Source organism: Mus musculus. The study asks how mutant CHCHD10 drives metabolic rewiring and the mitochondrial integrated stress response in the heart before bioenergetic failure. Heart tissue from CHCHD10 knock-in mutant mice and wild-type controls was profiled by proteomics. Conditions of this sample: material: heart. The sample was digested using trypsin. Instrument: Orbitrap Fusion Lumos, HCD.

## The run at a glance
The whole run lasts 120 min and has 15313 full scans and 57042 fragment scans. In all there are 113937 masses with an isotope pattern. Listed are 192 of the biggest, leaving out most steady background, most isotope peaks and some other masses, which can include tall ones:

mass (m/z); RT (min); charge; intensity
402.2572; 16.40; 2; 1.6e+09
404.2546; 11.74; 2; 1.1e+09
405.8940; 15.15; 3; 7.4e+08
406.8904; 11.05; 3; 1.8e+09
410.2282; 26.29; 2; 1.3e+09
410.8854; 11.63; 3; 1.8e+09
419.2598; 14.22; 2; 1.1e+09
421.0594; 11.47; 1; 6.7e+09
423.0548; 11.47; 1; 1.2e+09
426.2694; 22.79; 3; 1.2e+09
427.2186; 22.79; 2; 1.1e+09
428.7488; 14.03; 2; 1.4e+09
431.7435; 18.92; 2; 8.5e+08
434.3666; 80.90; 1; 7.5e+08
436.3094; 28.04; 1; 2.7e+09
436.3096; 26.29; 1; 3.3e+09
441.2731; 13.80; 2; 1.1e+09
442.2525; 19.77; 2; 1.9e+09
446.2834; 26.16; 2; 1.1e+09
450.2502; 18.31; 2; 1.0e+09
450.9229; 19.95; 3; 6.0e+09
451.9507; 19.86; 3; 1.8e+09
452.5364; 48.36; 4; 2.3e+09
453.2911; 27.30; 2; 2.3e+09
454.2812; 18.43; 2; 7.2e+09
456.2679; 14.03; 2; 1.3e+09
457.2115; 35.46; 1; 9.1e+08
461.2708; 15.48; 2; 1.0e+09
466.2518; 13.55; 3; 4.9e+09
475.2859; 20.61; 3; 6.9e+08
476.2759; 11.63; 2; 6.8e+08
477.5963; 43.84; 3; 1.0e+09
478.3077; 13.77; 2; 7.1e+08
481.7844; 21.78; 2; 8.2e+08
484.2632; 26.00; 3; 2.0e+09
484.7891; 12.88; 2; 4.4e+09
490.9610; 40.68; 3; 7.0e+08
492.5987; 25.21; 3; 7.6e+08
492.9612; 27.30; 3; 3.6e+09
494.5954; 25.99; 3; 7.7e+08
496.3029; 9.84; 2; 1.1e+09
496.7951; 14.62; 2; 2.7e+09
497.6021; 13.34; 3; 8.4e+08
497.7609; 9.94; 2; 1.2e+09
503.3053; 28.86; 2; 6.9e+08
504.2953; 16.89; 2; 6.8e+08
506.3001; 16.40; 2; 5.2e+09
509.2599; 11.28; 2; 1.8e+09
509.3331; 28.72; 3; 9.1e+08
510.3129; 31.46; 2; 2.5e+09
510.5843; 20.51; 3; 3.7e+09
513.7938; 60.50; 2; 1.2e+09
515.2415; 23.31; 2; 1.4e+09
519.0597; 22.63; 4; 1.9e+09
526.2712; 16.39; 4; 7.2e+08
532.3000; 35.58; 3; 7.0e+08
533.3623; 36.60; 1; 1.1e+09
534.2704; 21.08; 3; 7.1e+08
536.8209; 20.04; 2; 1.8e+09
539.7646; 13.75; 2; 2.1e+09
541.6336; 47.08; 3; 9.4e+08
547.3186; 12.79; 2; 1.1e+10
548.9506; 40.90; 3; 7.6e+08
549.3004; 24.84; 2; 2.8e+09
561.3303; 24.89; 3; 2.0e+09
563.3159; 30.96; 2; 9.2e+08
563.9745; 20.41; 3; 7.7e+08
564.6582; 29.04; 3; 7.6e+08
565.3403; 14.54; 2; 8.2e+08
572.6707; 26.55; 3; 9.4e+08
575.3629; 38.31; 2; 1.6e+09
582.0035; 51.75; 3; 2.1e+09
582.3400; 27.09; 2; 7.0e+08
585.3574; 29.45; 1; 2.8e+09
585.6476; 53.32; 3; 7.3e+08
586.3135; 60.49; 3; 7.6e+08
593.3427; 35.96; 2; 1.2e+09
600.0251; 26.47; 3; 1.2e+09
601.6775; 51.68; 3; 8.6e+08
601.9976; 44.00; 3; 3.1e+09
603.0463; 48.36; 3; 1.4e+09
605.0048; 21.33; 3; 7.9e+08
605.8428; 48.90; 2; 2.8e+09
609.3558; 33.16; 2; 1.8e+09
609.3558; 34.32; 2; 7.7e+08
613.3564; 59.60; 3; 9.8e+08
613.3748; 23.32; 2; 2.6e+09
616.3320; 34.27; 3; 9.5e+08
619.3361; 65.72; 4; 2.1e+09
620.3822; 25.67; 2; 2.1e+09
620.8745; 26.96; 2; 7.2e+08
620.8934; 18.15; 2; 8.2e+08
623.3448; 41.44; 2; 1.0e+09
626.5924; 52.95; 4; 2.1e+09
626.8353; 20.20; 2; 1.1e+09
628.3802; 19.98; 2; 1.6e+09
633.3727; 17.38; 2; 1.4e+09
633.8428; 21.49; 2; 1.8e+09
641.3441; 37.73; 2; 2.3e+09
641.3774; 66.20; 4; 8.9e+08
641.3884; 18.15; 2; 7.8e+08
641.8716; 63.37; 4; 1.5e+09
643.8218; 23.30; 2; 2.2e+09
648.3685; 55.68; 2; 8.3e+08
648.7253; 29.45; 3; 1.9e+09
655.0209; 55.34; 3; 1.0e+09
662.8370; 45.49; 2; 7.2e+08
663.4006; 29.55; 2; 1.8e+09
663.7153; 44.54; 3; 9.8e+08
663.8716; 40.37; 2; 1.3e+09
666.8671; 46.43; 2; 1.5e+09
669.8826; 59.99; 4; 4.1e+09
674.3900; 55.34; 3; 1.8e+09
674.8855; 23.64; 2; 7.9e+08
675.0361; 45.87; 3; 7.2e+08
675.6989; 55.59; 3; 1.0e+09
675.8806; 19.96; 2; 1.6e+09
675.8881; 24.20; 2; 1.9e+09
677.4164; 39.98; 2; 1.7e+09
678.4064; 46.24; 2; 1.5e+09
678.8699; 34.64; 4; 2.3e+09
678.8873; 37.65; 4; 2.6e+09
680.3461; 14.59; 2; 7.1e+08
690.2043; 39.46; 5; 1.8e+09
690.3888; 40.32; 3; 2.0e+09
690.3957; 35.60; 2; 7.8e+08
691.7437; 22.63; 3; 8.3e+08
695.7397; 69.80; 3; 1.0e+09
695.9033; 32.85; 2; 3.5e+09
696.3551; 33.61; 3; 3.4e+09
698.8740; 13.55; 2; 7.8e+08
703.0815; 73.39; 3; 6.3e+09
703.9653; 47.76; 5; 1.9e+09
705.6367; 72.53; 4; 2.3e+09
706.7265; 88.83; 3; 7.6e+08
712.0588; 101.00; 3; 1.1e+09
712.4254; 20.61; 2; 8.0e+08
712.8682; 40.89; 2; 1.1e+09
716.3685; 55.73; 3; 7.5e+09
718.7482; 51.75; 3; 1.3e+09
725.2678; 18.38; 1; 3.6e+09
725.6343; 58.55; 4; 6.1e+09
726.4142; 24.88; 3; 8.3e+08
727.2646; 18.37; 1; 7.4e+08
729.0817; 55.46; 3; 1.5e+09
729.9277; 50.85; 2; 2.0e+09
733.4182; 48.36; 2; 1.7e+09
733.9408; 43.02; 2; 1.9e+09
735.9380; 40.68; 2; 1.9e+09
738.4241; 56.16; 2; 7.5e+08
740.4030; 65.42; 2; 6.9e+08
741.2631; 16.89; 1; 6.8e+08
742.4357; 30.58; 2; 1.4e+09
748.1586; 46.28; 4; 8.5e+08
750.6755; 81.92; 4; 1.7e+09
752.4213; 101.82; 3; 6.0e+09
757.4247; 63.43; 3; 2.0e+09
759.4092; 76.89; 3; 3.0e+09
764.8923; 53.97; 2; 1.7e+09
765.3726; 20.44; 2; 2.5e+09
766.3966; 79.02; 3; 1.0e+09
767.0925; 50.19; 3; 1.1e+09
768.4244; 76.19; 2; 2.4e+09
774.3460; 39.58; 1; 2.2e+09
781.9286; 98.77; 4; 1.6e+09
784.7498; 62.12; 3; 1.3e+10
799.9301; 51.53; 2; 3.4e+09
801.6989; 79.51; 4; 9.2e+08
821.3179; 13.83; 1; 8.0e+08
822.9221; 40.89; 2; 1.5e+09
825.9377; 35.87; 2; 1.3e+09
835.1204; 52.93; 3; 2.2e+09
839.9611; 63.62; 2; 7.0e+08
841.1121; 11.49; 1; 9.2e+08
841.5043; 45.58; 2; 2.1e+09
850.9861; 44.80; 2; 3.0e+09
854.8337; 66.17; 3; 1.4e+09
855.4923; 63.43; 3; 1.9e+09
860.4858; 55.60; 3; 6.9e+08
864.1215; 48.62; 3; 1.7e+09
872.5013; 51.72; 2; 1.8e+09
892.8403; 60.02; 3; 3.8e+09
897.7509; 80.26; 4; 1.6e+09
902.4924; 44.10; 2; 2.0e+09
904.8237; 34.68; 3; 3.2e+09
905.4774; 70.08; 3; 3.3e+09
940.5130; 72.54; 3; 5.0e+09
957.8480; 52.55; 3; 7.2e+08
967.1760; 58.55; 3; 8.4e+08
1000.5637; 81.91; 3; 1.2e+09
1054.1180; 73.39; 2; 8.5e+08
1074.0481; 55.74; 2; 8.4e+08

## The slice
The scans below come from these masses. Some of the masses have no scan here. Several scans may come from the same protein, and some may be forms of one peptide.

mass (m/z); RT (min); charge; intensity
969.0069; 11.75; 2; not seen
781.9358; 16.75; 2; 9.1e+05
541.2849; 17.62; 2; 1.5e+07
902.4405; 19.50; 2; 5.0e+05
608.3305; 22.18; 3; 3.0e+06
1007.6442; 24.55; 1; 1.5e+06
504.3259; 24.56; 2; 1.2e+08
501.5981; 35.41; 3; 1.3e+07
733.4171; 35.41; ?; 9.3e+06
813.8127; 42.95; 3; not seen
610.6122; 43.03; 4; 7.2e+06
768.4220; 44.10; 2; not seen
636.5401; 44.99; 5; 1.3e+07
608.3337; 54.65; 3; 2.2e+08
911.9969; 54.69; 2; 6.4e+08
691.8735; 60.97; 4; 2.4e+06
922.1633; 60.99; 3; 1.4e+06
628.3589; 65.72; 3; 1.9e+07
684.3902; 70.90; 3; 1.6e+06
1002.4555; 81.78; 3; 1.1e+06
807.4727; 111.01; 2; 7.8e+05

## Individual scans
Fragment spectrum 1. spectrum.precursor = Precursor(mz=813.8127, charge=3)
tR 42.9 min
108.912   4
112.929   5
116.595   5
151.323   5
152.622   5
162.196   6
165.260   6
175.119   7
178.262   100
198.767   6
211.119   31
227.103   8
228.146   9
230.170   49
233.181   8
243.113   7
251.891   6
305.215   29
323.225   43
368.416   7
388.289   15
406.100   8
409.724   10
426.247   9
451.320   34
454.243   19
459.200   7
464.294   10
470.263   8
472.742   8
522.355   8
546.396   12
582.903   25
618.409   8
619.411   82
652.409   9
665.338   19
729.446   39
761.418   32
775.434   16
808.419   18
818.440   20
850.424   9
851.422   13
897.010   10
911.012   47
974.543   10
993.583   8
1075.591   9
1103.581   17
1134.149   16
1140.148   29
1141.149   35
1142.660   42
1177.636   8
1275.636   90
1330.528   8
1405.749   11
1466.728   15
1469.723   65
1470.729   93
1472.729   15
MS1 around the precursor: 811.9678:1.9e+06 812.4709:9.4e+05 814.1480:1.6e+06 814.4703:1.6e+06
Fragment ions: 451.320 is y1+ | 522.355 is y2+ | 619.411 is y3+ | 582.903 is y5++ | 228.146 is b2+ | 454.243 is b4+ | 665.338 is b6+ | 974.543 is b9+ | 1103.581 is b10+ | 1275.636 is b12+ | 911.012 is b14++ | 211.119 is b2-NH3+ | 426.247 is a4+ | 1075.591 is a10+ | 305.215 is intact tag
Hits:
- ARPEPNPVIEGDLK[TMTpro]PAK[TMTpro]: very high, 99%

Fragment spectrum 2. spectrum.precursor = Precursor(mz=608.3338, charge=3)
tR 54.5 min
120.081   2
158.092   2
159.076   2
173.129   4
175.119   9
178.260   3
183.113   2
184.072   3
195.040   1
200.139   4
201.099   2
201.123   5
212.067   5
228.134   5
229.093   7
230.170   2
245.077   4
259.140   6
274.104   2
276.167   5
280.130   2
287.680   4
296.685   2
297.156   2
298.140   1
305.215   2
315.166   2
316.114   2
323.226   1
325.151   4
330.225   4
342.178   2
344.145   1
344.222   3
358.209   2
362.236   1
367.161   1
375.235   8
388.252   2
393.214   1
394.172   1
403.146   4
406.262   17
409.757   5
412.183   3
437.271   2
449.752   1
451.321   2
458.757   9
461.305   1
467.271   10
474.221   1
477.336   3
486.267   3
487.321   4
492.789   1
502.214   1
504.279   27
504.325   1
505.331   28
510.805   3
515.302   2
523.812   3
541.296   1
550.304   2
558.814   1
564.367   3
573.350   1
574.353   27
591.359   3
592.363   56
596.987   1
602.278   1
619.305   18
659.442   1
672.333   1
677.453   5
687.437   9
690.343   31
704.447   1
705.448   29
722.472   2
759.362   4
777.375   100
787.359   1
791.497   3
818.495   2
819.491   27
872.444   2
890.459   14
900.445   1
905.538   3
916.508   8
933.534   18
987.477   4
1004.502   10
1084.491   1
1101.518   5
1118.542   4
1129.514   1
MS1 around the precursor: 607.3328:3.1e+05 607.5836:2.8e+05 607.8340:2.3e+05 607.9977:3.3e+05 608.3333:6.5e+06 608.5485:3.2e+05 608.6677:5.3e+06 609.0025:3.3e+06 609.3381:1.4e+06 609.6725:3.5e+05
Fragment ions: 175.119 is y1+ | 276.167 is y2+ | 375.235 is y3+ | 504.279 is y4+ | 619.305 is y5+ | 690.343 is y6+ | 777.375 is y7+ | 890.459 is y8+ | 1004.502 is y9+ | 1118.542 is y10+ | 406.262 is b1+ | 505.331 is b2+ | 592.363 is b3+ | 705.448 is b4+ | 819.491 is b5+ | 933.534 is b6+ | 158.092 is y1-NH3+ | 259.140 is y2-NH3+ | 358.209 is y3-NH3+ | 486.267 is y4-H2O+ | 602.278 is y5-NH3+ | 672.333 is y6-H2O+ | 759.362 is y7-H2O+ | 872.444 is y8-H2O+ | 987.477 is y9-NH3+ | 1101.518 is y10-NH3+ | 487.321 is b2-H2O+ | 574.353 is b3-H2O+ | 687.437 is b4-H2O+ | 916.508 is b6-NH3+ | 477.336 is a2+ | 564.367 is a3+ | 677.453 is a4+ | 791.497 is a5+ | 905.538 is a6+ | 159.076 is internal SA | 173.129 is internal SL-CO | 183.113 is internal SL-H2O | 200.139 is internal LN-CO | 201.099 is internal NN-CO | 201.123 is internal SL | 228.134 is internal LN | 229.093 is internal NN | 245.077 is internal DE | 274.104 is internal SAD | 297.156 is internal SLN-H2O | 315.166 is internal SLN | 316.114 is internal ADE | 342.178 is internal LNN | 344.145 is internal DEV | 403.146 is internal SADE | 305.215 is intact tag
Hits:
- [TMTpro]-TVSLNNLSADEVTR: very high, 99%

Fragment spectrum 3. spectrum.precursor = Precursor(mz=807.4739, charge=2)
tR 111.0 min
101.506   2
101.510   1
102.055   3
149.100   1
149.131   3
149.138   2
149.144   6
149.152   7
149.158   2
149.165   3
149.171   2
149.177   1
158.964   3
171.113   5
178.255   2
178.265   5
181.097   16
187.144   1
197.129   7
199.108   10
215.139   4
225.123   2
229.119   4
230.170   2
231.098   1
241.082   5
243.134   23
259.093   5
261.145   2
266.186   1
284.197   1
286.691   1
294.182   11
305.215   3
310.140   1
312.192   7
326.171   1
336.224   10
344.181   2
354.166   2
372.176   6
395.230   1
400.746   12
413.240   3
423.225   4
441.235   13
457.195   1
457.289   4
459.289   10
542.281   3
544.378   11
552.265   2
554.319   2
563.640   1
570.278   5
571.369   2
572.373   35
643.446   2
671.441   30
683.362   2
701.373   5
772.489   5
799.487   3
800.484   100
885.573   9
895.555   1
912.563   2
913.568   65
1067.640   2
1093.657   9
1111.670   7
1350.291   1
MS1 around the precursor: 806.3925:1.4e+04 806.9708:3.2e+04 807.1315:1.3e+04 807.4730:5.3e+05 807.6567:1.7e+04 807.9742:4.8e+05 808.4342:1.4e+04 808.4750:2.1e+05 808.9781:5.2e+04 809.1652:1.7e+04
Fragment ions: 261.145 is y2+ | 701.373 is y6+ | 459.289 is b2+ | 572.373 is b3+ | 671.441 is b4+ | 800.484 is b5+ | 913.568 is b6+ | 1111.670 is b8+ | 243.134 is y2-H2O+ | 372.176 is y3-H2O+ | 683.362 is y6-H2O+ | 895.555 is b6-H2O+ | 1093.657 is b8-H2O+ | 544.378 is a3+ | 643.446 is a4+ | 772.489 is a5+ | 885.573 is a6+ | 171.113 is internal GI | 181.097 is internal PT-H2O | 187.144 is internal TL-CO | 197.129 is internal TL-H2O | 199.108 is internal PT | 215.139 is internal TL | 229.119 is internal VE | 231.098 is internal EE-CO | 241.082 is internal EE-H2O | 259.093 is internal EE | 294.182 is internal LPT-H2O | 312.192 is internal LPT | 326.171 is internal TLE-H2O | 344.181 is internal TLE | 441.235 is internal ELPT | 570.278 is internal PTLEE | 102.055 is imm. E | 305.215 is intact tag
Hits:
- [TMTpro]-PGIVELPTLEEL: very high, 99%

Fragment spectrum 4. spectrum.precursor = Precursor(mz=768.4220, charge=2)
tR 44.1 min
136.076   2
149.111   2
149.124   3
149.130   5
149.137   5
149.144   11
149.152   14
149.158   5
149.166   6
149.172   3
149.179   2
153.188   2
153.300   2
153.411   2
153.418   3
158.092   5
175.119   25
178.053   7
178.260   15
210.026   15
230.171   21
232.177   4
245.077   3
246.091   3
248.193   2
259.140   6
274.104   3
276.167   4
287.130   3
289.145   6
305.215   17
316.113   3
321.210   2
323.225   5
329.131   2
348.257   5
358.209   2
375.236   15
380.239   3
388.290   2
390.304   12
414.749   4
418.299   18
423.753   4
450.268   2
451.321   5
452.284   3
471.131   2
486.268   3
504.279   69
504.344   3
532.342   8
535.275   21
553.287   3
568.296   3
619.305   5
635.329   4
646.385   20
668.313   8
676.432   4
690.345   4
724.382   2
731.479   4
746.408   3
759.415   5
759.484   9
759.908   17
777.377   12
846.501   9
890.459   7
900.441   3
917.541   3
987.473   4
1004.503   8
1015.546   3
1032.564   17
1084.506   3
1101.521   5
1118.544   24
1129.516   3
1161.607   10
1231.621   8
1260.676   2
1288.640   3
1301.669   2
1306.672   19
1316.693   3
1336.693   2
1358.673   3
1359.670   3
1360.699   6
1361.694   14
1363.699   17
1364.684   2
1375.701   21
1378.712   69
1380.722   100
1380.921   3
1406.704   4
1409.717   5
Relative to scan 2, the neutral mass is about 287.15 Da lighter. The peaks in common include scan 2's y3+, y4+, y5+, y6+, y7+, y8+, y9+ and y10+. Moved by the same mass: scan 2's b4+ to 418.299 (b1+ here), b5+ to 532.342 (b2+ here), b6+ to 646.385 (b3+ here).
Fragment ions: 175.119 is y1+ | 276.167 is y2+ | 375.236 is y3+ | 504.279 is y4+ | 619.305 is y5+ | 690.345 is y6+ | 777.377 is y7+ | 890.459 is y8+ | 1004.503 is y9+ | 1118.544 is y10+ | 418.299 is b1+ | 532.342 is b2+ | 646.385 is b3+ | 846.501 is b5+ | 917.541 is b6+ | 1032.564 is b7+ | 1161.607 is b8+ | 1260.676 is b9+ | 158.092 is y1-NH3+ | 259.140 is y2-NH3+ | 358.209 is y3-NH3+ | 486.268 is y4-H2O+ | 987.473 is y9-NH3+ | 1101.521 is y10-NH3+ | 1015.546 is b7-NH3+ | 390.304 is a1+ | 504.344 is a2+ | 759.415 is precursor-H2O++ | 759.908 is precursor-NH3++ | 274.104 is internal SAD | 316.113 is internal ADE | 305.215 is intact tag
Hits:
- [TMTpro]-LNNLSADEVTR: very high, 99%

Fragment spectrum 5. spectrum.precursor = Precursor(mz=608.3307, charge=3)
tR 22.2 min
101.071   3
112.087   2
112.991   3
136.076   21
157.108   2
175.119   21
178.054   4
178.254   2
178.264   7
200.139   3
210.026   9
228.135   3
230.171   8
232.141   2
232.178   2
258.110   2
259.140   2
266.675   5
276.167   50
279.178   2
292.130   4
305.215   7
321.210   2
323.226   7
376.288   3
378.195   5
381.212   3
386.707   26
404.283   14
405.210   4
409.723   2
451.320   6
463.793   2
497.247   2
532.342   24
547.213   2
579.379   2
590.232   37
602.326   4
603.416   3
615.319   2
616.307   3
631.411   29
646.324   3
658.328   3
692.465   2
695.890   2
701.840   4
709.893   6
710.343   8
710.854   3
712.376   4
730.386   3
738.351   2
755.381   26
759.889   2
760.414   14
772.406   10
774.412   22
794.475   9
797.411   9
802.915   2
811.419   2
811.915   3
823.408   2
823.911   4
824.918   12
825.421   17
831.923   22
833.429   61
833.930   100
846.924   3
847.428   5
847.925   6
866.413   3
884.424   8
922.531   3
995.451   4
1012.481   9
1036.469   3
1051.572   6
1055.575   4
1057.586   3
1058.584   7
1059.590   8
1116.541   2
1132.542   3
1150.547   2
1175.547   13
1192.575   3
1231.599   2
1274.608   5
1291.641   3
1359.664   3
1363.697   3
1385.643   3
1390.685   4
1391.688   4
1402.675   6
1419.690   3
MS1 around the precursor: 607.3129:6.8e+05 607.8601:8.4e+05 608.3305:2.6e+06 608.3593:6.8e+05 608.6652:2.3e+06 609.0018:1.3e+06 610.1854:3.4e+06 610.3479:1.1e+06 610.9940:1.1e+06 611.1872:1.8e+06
Fragment ions: 175.119 is y1+ | 276.167 is y2+ | 405.210 is y3+ | 772.406 is y6+ | 386.707 is y6++ | 1192.575 is y9+ | 1291.641 is y10+ | 646.324 is y10++ | 1419.690 is y11+ | 404.283 is b1+ | 532.342 is b2+ | 631.411 is b3+ | 794.475 is b4+ | 922.531 is b5+ | 1051.572 is b6+ | 709.893 is b9++ | 774.412 is b10++ | 157.108 is y1-H2O+ | 259.140 is y2-NH3+ | 658.328 is y5-NH3+ | 755.381 is y6-NH3+ | 378.195 is y6-NH3++ | 884.424 is y7-NH3+ | 1012.481 is y8-NH3+ | 1175.547 is y9-NH3+ | 1274.608 is y10-NH3+ | 1402.675 is y11-NH3+ | 701.840 is y11-NH3++ | 376.288 is a1+ | 603.416 is a3+ | 602.326 is precursor-H2O+++ | 200.139 is internal QV-CO | 228.135 is internal QV | 258.110 is internal QE | 292.130 is internal YQ | 497.247 is internal EPNR | 101.071 is imm. Q | 112.087 is imm. R-NH3 | 136.076 is imm. Y | 305.215 is intact tag
Hits:
- [TMTpro]-VQVYQEPNRETR: very high, 99%

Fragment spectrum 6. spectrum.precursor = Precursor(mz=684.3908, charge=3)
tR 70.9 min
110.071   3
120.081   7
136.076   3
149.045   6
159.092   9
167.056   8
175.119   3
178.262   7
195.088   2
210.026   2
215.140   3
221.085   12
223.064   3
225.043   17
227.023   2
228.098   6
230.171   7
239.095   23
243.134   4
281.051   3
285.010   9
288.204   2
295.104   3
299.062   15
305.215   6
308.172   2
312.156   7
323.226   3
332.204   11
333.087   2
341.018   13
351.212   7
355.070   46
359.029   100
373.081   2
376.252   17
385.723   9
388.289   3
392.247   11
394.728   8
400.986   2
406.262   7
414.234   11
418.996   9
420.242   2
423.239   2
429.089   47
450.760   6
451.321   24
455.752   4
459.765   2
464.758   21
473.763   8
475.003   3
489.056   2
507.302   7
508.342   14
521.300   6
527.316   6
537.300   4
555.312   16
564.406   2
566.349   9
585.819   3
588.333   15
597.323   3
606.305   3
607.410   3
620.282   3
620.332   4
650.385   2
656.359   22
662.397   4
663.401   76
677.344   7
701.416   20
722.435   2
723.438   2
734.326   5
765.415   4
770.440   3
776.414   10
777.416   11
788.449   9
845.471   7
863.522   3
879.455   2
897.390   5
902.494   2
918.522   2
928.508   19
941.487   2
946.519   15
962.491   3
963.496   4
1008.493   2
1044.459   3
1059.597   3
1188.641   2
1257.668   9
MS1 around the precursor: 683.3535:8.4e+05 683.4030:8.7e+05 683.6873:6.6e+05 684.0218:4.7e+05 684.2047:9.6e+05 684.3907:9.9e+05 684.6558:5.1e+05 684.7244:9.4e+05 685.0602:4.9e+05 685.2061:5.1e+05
Fragment ions: 451.321 is y1+ | 566.349 is y2+ | 663.401 is y3+ | 332.204 is y3++ | 863.522 is y5+ | 376.252 is b1+ | 588.333 is b3+ | 701.416 is b4+ | 788.449 is b5+ | 845.471 is b6+ | 946.519 is b7+ | 1059.597 is b8+ | 1188.641 is b9+ | 770.440 is b5-H2O+ | 928.508 is b7-H2O+ | 1257.668 is b10-H2O+ | 918.522 is a7+ | 305.215 is intact tag
Hits:
- [TMTpro]-APDLSGTLESIPDK[TMTpro]: very high, 99%

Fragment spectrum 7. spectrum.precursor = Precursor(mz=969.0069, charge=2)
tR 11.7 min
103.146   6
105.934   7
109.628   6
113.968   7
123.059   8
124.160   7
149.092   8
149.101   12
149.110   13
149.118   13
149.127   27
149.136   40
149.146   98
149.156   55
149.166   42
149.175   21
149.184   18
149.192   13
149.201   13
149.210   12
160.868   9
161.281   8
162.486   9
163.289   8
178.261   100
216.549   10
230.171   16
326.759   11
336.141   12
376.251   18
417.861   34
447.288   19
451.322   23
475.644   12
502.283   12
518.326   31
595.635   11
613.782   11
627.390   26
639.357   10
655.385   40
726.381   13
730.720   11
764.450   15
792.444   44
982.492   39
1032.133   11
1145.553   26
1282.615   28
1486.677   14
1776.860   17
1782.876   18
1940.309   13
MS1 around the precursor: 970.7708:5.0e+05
Fragment ions: 451.322 is y1+ | 726.381 is y3+ | 982.492 is y6+ | 1145.553 is y7+ | 1282.615 is y8+ | 376.251 is b1+ | 447.288 is b2+ | 518.326 is b3+ | 655.385 is b4+ | 792.444 is b5+ | 1486.677 is b11+ | 627.390 is a4+ | 764.450 is a5+
Hits:
- [TMTpro]-AAAHHYGAQC[Carbamidomethyl]DK[TMTpro]: very high, 99%

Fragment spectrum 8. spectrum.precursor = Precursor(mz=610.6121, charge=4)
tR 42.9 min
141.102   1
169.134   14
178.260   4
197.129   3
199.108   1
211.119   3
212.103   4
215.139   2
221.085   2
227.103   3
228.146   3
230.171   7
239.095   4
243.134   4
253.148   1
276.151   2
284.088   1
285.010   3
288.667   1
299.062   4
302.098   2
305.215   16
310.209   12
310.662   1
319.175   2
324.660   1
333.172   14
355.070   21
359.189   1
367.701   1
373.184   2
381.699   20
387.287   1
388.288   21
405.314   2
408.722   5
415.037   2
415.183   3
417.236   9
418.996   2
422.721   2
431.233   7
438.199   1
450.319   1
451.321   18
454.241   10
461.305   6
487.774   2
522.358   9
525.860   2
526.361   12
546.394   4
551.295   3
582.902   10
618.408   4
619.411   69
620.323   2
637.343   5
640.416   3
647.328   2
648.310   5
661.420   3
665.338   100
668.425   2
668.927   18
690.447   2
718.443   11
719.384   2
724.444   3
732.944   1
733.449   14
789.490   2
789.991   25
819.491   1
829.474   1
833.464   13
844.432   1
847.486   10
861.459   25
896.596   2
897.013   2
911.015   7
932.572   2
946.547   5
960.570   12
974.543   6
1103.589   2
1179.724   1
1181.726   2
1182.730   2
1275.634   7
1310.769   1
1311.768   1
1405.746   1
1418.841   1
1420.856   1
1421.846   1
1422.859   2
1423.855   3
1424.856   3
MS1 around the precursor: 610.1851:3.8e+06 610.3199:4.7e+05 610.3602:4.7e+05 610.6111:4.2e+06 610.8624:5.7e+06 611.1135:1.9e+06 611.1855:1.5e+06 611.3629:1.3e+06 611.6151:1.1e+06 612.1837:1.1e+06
The same neutral mass as scan 1, in a different charge state and at about the same time. Recurring here: that scan's b9+, b10+, b12+, b14++, y1+, y2+, y3+ and y5++.
Fragment ions: 451.321 is y1+ | 522.358 is y2+ | 619.411 is y3+ | 310.209 is y3++ | 526.361 is y4++ | 582.902 is y5++ | 640.416 is y6++ | 668.927 is y7++ | 733.449 is y8++ | 789.991 is y9++ | 228.146 is b2+ | 454.241 is b4+ | 551.295 is b5+ | 276.151 is b5++ | 665.338 is b6+ | 333.172 is b6++ | 381.699 is b7++ | 861.459 is b8+ | 431.233 is b8++ | 974.543 is b9+ | 487.774 is b9++ | 1103.589 is b10+ | 1275.634 is b12+ | 911.015 is b14++ | 724.444 is y8-H2O++ | 211.119 is b2-NH3+ | 647.328 is b6-H2O+ | 648.310 is b6-NH3+ | 324.660 is b6-NH3++ | 373.184 is b7-NH3++ | 844.432 is b8-NH3+ | 422.721 is b8-NH3++ | 637.343 is a6+ | 833.464 is a8+ | 946.547 is a9+ | 169.134 is internal PV-CO | 197.129 is internal PV | 199.108 is internal PE-CO | 212.103 is internal PN | 215.139 is internal IE-CO | 227.103 is internal PE | 243.134 is internal IE | 284.088 is internal EGD-H2O | 302.098 is internal EGD | 415.183 is internal IEGD | 438.199 is internal PEPN | 546.394 is internal LK[TMTpro] | 661.420 is internal DLK[TMTpro] | 718.443 is internal GDLK[TMTpro] | 305.215 is intact tag
Hits:
- ARPEPNPVIEGDLK[TMTpro]PAK[TMTpro]: very high, 99%

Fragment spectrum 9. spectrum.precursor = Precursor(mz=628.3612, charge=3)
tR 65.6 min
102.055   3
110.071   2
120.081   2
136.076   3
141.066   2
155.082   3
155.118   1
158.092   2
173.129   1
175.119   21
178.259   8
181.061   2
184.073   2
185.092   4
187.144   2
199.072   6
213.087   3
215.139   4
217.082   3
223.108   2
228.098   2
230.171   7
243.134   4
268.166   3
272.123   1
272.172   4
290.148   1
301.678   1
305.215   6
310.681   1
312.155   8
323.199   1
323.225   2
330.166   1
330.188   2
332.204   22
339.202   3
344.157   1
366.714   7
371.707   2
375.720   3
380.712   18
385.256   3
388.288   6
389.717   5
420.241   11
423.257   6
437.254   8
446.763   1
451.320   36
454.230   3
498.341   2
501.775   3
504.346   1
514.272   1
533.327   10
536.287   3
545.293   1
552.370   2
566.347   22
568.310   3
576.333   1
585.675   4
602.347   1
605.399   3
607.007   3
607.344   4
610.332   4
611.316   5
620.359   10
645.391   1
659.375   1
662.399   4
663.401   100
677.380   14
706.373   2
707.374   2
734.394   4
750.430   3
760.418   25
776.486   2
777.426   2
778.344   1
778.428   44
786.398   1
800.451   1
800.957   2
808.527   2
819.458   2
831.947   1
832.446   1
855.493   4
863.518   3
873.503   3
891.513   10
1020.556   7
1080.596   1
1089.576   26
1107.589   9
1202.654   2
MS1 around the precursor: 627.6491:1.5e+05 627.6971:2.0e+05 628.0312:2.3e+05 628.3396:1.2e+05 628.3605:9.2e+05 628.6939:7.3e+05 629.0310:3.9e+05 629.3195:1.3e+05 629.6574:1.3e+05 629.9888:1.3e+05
Relative to scan 6, this peptide measures about 168.09 Da lighter. Recurring here: scan 6's y1+, y2+, y3+, y3++ and y5+. Shifted by that mass: that scan's b3+ to 420.241 (b1+ here), b4+ to 533.327 (b2+ here), b5+ to 620.359 (b3+ here), b6+ to 677.380 (b4+ here), b7+ to 778.428 (b5+ here).
Fragment ions: 451.320 is y1+ | 566.347 is y2+ | 663.401 is y3+ | 332.204 is y3++ | 776.486 is y4+ | 863.518 is y5+ | 420.241 is b1+ | 533.327 is b2+ | 620.359 is b3+ | 677.380 is b4+ | 778.428 is b5+ | 891.513 is b6+ | 1020.556 is b7+ | 1107.589 is b8+ | 645.391 is y3-H2O+ | 323.199 is y3-H2O++ | 423.257 is y5-H2O++ | 602.347 is b3-H2O+ | 659.375 is b4-H2O+ | 760.418 is b5-H2O+ | 873.503 is b6-H2O+ | 1089.576 is b8-H2O+ | 1202.654 is b9-H2O+ | 750.430 is a5+ | 185.092 is internal PD-CO | 187.144 is internal TL-CO | 199.072 is internal ES-H2O | 213.087 is internal PD | 215.139 is internal TL | 217.082 is internal ES | 243.134 is internal LE | 312.155 is internal LES-H2O | 330.166 is internal LES | 102.055 is imm. E | 305.215 is intact tag
Hits:
- [TMTpro]-DLSGTLESIPDK[TMTpro]: very high, 99%

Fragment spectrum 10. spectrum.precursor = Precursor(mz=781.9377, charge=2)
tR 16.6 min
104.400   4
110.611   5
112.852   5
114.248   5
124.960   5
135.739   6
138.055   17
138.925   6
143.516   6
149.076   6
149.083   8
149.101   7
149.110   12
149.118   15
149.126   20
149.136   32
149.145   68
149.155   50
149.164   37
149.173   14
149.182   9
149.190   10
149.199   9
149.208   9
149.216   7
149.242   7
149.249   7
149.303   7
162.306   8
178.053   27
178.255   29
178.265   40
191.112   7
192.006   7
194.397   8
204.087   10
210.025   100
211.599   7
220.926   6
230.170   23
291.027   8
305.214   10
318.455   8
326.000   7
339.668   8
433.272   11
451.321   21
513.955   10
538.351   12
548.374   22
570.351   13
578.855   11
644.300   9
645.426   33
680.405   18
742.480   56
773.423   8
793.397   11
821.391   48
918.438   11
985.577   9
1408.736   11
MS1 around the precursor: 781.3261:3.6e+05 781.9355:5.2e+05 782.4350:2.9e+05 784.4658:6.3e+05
Fragment ions: 451.321 is y1+ | 548.374 is y2+ | 645.426 is y3+ | 742.480 is y4+ | 433.272 is b1+ | 821.391 is b4+ | 918.438 is b5+ | 793.397 is a4+ | 773.423 is precursor-NH3++ | 305.214 is intact tag
Hits:
- [TMTpro]-QC[Carbamidomethyl]NNPPPK[TMTpro]: very high, 98%

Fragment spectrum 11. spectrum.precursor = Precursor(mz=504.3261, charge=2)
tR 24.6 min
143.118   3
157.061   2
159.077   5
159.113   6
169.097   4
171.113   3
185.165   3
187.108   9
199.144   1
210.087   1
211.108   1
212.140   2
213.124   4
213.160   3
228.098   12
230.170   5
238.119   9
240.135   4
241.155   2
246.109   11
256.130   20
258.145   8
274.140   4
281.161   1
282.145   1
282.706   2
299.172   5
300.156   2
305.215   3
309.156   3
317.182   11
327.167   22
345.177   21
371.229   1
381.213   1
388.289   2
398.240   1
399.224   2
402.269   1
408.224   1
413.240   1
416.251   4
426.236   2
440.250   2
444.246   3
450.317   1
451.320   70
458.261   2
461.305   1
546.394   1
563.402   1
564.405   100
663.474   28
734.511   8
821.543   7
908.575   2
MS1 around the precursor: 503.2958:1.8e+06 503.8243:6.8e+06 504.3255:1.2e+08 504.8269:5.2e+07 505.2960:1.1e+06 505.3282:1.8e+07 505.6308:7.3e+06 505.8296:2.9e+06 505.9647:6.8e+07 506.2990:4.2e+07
Fragment ions: 451.320 is y1+ | 564.405 is y2+ | 663.474 is y3+ | 734.511 is y4+ | 821.543 is y5+ | 908.575 is y6+ | 187.108 is b2+ | 274.140 is b3+ | 345.177 is b4+ | 444.246 is b5+ | 546.394 is y2-H2O+ | 402.269 is y5-H2O++ | 169.097 is b2-H2O+ | 256.130 is b3-H2O+ | 327.167 is b4-H2O+ | 426.236 is b5-H2O+ | 159.113 is a2+ | 317.182 is a4+ | 416.251 is a5+ | 143.118 is internal AV-CO | 159.077 is internal SA | 171.113 is internal AV | 185.165 is internal VL-CO | 213.160 is internal VL | 228.098 is internal SSA-H2O | 240.135 is internal SAV-H2O | 246.109 is internal SSA | 258.145 is internal SAV | 371.229 is internal SAVL | 305.215 is intact tag
Hits:
- VSSAVLK[TMTpro]: very high, 99%

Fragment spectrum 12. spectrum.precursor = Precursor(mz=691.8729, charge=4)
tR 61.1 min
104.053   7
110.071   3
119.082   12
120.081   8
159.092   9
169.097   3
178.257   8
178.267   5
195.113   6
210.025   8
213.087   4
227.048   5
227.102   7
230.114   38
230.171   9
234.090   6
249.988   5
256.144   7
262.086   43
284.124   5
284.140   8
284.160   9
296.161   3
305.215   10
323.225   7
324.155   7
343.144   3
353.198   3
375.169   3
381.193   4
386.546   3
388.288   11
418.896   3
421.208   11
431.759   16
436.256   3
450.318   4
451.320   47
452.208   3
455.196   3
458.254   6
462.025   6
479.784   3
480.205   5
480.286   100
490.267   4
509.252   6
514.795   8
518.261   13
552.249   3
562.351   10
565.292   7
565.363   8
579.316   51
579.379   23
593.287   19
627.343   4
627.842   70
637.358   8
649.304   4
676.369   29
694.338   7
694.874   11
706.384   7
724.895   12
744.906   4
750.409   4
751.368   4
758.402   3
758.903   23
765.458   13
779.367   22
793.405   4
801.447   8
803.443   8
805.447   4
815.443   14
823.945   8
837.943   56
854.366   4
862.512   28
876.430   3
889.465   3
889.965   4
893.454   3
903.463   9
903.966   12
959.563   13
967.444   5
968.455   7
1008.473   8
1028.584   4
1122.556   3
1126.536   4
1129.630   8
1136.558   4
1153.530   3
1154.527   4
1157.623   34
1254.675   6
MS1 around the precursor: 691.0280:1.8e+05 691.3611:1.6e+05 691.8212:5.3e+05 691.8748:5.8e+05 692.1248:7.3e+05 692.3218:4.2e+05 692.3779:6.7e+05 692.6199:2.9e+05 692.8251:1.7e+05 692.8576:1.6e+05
Fragment ions: 451.320 is y1+ | 579.379 is y2+ | 765.458 is y3+ | 862.512 is y4+ | 431.759 is y4++ | 959.563 is y5+ | 480.286 is y5++ | 458.254 is b6++ | 1028.584 is b7+ | 514.795 is b7++ | 1157.623 is b8+ | 579.316 is b8++ | 1254.675 is b9+ | 627.842 is b9++ | 676.369 is b10++ | 724.895 is b11++ | 837.943 is b13++ | 903.463 is b14++ | 562.351 is y2-NH3+ | 1129.630 is a8+ | 195.113 is internal PP | 227.102 is internal EP | 256.144 is internal PW-CO | 284.140 is internal PW | 324.155 is internal EPP | 381.193 is internal PPW | 421.208 is internal EPPP | 455.196 is internal PPEM | 509.252 is internal PPWQ | 518.261 is internal PPPPE | 552.249 is internal PPPEM | 649.304 is internal PPPPEM | 104.053 is imm. M | 159.092 is imm. W | 305.215 is intact tag | 903.966 is b14++ isotope
Hits:
- [TMTpro]-GGRPNEIEPPPPEMPPWQK[TMTpro]: very high, 99%

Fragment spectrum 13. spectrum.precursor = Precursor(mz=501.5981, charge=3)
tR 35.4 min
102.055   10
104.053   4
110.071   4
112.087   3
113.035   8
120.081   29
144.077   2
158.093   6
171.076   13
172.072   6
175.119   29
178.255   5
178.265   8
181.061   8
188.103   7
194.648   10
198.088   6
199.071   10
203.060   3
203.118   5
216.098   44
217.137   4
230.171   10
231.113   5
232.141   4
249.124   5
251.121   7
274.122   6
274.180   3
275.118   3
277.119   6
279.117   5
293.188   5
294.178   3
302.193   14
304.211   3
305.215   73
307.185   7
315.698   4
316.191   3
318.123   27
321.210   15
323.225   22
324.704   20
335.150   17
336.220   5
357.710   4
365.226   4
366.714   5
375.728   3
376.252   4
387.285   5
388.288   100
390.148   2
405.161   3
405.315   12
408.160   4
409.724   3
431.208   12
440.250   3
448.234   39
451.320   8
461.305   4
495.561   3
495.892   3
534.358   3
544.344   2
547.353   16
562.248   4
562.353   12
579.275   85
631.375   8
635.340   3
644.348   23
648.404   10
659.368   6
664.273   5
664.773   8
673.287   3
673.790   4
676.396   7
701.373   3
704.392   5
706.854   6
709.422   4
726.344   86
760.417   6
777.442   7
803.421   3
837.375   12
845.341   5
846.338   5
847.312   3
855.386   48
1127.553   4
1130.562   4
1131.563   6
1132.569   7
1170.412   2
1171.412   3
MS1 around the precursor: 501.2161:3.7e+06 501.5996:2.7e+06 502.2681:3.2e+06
Fragment ions: 175.119 is y1+ | 335.150 is y2+ | 448.234 is y3+ | 579.275 is y4+ | 726.344 is y5+ | 855.386 is y6+ | 644.348 is y7++ | 701.373 is y8++ | 216.098 is b2+ | 648.404 is b3+ | 324.704 is b3++ | 777.442 is b4+ | 158.093 is y1-NH3+ | 318.123 is y2-NH3+ | 431.208 is y3-NH3+ | 562.248 is y4-NH3+ | 837.375 is y6-H2O+ | 635.340 is y7-H2O++ | 198.088 is b2-H2O+ | 199.071 is b2-NH3+ | 631.375 is b3-NH3+ | 315.698 is b3-H2O++ | 316.191 is b3-NH3++ | 760.417 is b4-NH3+ | 188.103 is a2+ | 249.124 is internal EF-CO | 251.121 is internal FM-CO | 274.122 is internal LC[Carbamidomethyl] | 277.119 is internal EF | 279.117 is internal FM | 390.148 is internal EFM-H2O | 405.161 is internal MLC[Carbamidomethyl] | 408.160 is internal EFM | 534.358 is internal K[TMTpro]E-CO | 544.344 is internal K[TMTpro]E-H2O | 547.353 is internal NK[TMTpro] | 562.353 is internal K[TMTpro]E | 676.396 is internal NK[TMTpro]E | 709.422 is internal K[TMTpro]EF | 102.055 is imm. E | 104.053 is imm. M | 112.087 is imm. R-NH3 | 120.081 is imm. F | 305.215 is intact tag
Hits:
- TNK[TMTpro]EFMLC[Carbamidomethyl]R: very high, 99%

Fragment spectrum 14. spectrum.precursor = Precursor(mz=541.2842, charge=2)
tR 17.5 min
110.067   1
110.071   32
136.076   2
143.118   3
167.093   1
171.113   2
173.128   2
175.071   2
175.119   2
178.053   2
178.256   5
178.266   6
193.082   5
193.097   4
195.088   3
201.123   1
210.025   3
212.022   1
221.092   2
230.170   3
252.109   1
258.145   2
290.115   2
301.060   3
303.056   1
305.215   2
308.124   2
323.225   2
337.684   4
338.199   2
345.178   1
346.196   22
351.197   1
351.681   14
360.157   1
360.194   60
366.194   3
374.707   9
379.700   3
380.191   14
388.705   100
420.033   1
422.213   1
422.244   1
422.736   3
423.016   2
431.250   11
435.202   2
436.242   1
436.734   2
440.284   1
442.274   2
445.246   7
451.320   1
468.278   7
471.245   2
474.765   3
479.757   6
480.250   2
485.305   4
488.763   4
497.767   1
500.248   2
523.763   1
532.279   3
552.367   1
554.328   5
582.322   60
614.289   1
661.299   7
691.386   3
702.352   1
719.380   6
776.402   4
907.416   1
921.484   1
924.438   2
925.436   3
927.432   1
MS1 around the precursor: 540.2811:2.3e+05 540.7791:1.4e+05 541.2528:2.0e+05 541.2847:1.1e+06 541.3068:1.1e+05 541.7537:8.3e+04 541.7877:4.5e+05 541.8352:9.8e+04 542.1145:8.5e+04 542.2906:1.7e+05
Fragment ions: 193.082 is y2+ | 500.248 is y5+ | 614.289 is y6+ | 468.278 is b1+ | 582.322 is b2+ | 719.380 is b3+ | 776.402 is b4+ | 388.705 is b4++ | 445.246 is b5++ | 488.763 is b6++ | 175.071 is y2-H2O+ | 345.178 is y4-H2O+ | 702.352 is b3-NH3+ | 379.700 is b4-H2O++ | 380.191 is b4-NH3++ | 436.242 is b5-H2O++ | 436.734 is b5-NH3++ | 479.757 is b6-H2O++ | 480.250 is b6-NH3++ | 440.284 is a1+ | 554.328 is a2+ | 691.386 is a3+ | 532.279 is precursor-H2O++ | 143.118 is internal GL-CO | 167.093 is internal HG-CO | 171.113 is internal GL | 173.128 is internal LS-CO | 195.088 is internal HG | 201.123 is internal LS | 252.109 is internal NH | 258.145 is internal GLS | 422.213 is internal NHGL | 110.071 is imm. H | 136.076 is imm. Y | 305.215 is intact tag
Hits:
- [TMTpro]-YNHGLSS: high, 95%

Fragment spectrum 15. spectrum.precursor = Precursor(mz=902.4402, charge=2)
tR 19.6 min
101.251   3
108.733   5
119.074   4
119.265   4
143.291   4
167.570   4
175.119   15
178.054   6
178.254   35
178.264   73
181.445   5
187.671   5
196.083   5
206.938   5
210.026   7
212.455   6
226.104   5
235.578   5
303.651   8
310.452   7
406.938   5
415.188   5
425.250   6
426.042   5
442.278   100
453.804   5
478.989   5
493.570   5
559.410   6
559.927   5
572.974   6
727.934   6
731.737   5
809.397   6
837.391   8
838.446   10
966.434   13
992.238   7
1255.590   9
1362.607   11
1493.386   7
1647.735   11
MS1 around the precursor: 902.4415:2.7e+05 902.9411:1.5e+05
Fragment ions: 175.119 is y1+ | 442.278 is y4+ | 838.446 is y8+ | 1255.590 is y12+ | 837.391 is b5+ | 966.434 is b6+ | 1362.607 is b10+ | 425.250 is y4-NH3+ | 809.397 is a5+
Hits:
- [TMTpro]-EDSNSEPSPDPAVR: high, 90%

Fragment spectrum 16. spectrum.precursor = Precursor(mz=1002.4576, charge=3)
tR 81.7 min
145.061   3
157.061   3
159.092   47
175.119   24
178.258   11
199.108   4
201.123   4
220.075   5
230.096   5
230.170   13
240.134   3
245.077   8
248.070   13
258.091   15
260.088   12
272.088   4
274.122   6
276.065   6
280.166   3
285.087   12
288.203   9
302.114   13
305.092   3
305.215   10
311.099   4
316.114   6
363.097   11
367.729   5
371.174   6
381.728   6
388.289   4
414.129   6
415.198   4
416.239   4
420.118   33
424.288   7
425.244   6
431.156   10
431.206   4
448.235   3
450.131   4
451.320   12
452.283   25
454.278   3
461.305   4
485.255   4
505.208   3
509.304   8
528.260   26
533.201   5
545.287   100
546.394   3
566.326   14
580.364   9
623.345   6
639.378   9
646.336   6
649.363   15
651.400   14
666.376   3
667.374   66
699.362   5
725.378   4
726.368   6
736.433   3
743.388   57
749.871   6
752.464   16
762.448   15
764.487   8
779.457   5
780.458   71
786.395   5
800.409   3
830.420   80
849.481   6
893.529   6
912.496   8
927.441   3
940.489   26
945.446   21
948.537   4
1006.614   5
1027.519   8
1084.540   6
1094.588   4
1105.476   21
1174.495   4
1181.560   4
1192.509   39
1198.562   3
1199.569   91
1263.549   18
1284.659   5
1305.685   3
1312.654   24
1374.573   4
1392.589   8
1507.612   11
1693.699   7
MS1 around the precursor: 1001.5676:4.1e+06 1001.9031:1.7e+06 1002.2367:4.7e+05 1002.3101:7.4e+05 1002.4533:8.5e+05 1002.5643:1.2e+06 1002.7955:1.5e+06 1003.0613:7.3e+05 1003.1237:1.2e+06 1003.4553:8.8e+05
Fragment ions: 175.119 is y1+ | 288.203 is y2+ | 448.235 is y3+ | 545.287 is y4+ | 646.336 is y5+ | 743.388 is y6+ | 830.420 is y7+ | 945.446 is y8+ | 1105.476 is y9+ | 1192.509 is y10+ | 1263.549 is y11+ | 1392.589 is y12+ | 1507.612 is y13+ | 1693.699 is y14+ | 452.283 is b1+ | 509.304 is b2+ | 566.326 is b3+ | 667.374 is b4+ | 780.458 is b5+ | 940.489 is b6+ | 1027.519 is b7+ | 1084.540 is b8+ | 1199.569 is b9+ | 1312.654 is b10+ | 431.206 is y3-NH3+ | 528.260 is y4-NH3+ | 725.378 is y6-H2O+ | 927.441 is y8-H2O+ | 1174.495 is y10-H2O+ | 1374.573 is y12-H2O+ | 649.363 is b4-H2O+ | 762.448 is b5-H2O+ | 1181.560 is b9-H2O+ | 424.288 is a1+ | 639.378 is a4+ | 752.464 is a5+ | 912.496 is a6+ | 1284.659 is a10+ | 145.061 is internal SG | 199.108 is internal PT | 220.075 is internal C[Carbamidomethyl]S-CO | 230.096 is internal PC[Carbamidomethyl]-CO | 245.077 is internal DE | 248.070 is internal C[Carbamidomethyl]S | 258.091 is internal PC[Carbamidomethyl] | 260.088 is internal SGD | 274.122 is internal IC[Carbamidomethyl] | 276.065 is internal C[Carbamidomethyl]D | 302.114 is internal WD | 305.092 is internal C[Carbamidomethyl]SG | 316.114 is internal DEA | 363.097 is internal SC[Carbamidomethyl]D | 371.174 is internal PC[Carbamidomethyl]L | 415.198 is internal DIW | 420.118 is internal C[Carbamidomethyl]SGD | 431.156 is internal WDE | 450.131 is internal SC[Carbamidomethyl]DS | 159.092 is imm. W | 305.215 is intact tag
Hits:
- [TMTpro]-FGGTIC[Carbamidomethyl]SGDIWDEASC[Carbamidomethyl]DSPTPC[Carbamidomethyl]LR: very high, 99%

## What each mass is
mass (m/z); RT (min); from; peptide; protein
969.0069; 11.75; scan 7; [TMTpro]-AAAHHYGAQC[Carbamidomethyl]DK[TMTpro]; Ndufa8
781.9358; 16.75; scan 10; [TMTpro]-QC[Carbamidomethyl]NNPPPK[TMTpro]; C8a
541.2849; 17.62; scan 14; [TMTpro]-YNHGLSS; Chchd10
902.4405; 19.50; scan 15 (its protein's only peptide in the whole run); [TMTpro]-EDSNSEPSPDPAVR; Gdf15 (rests on one peptide)
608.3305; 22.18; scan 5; [TMTpro]-VQVYQEPNRETR; Prpsap2
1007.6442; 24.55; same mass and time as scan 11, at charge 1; VSSAVLK[TMTpro]; Ndufa8
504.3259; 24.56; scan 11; VSSAVLK[TMTpro]; Ndufa8
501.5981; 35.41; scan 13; TNK[TMTpro]EFMLC[Carbamidomethyl]R; Ndufa8
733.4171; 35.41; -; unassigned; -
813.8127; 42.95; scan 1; ARPEPNPVIEGDLK[TMTpro]PAK[TMTpro]; Ndufa8
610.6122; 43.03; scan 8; ARPEPNPVIEGDLK[TMTpro]PAK[TMTpro]; Ndufa8
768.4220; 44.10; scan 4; [TMTpro]-LNNLSADEVTR; Ndufa2
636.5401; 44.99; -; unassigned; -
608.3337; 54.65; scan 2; [TMTpro]-TVSLNNLSADEVTR; Ndufa2
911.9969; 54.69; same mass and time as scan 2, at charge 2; [TMTpro]-TVSLNNLSADEVTR; Ndufa2
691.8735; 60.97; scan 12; [TMTpro]-GGRPNEIEPPPPEMPPWQK[TMTpro]; Fam98b (or a close relative)
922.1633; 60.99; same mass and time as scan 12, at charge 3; [TMTpro]-GGRPNEIEPPPPEMPPWQK[TMTpro]; Fam98b (or a close relative)
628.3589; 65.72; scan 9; [TMTpro]-DLSGTLESIPDK[TMTpro]; Apoc1
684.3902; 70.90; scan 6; [TMTpro]-APDLSGTLESIPDK[TMTpro]; Apoc1
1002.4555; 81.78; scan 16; [TMTpro]-FGGTIC[Carbamidomethyl]SGDIWDEASC[Carbamidomethyl]DSPTPC[Carbamidomethyl]LR; C8a
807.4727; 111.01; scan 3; [TMTpro]-PGIVELPTLEEL; Ndufa8

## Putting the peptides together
- Scans 1, 3, 7, 8, 11 and 13: 5 peptides of NADH dehydrogenase [ubiquinone] 1 alpha subcomplex subunit 8 (Ndufa8, Q9DCJ5). These scans cover residues 2-13, 20-47 and 146-162 of its 172 residues.
- Scans 2 and 4: 2 peptides of NADH dehydrogenase [ubiquinone] 1 alpha subcomplex subunit 2 (Ndufa2, Q9CQ75). These scans cover residues 76-89 of its 99 residues.
- Scans 6 and 9: 2 peptides of Apolipoprotein C-I (Apoc1, P34928). These scans cover residues 27-40 of its 88 residues.
- Scans 10 and 16: 2 peptides of Complement component C8 alpha chain (C8a, Q8K182). These scans cover residues 69-92 and 564-571 of its 587 residues.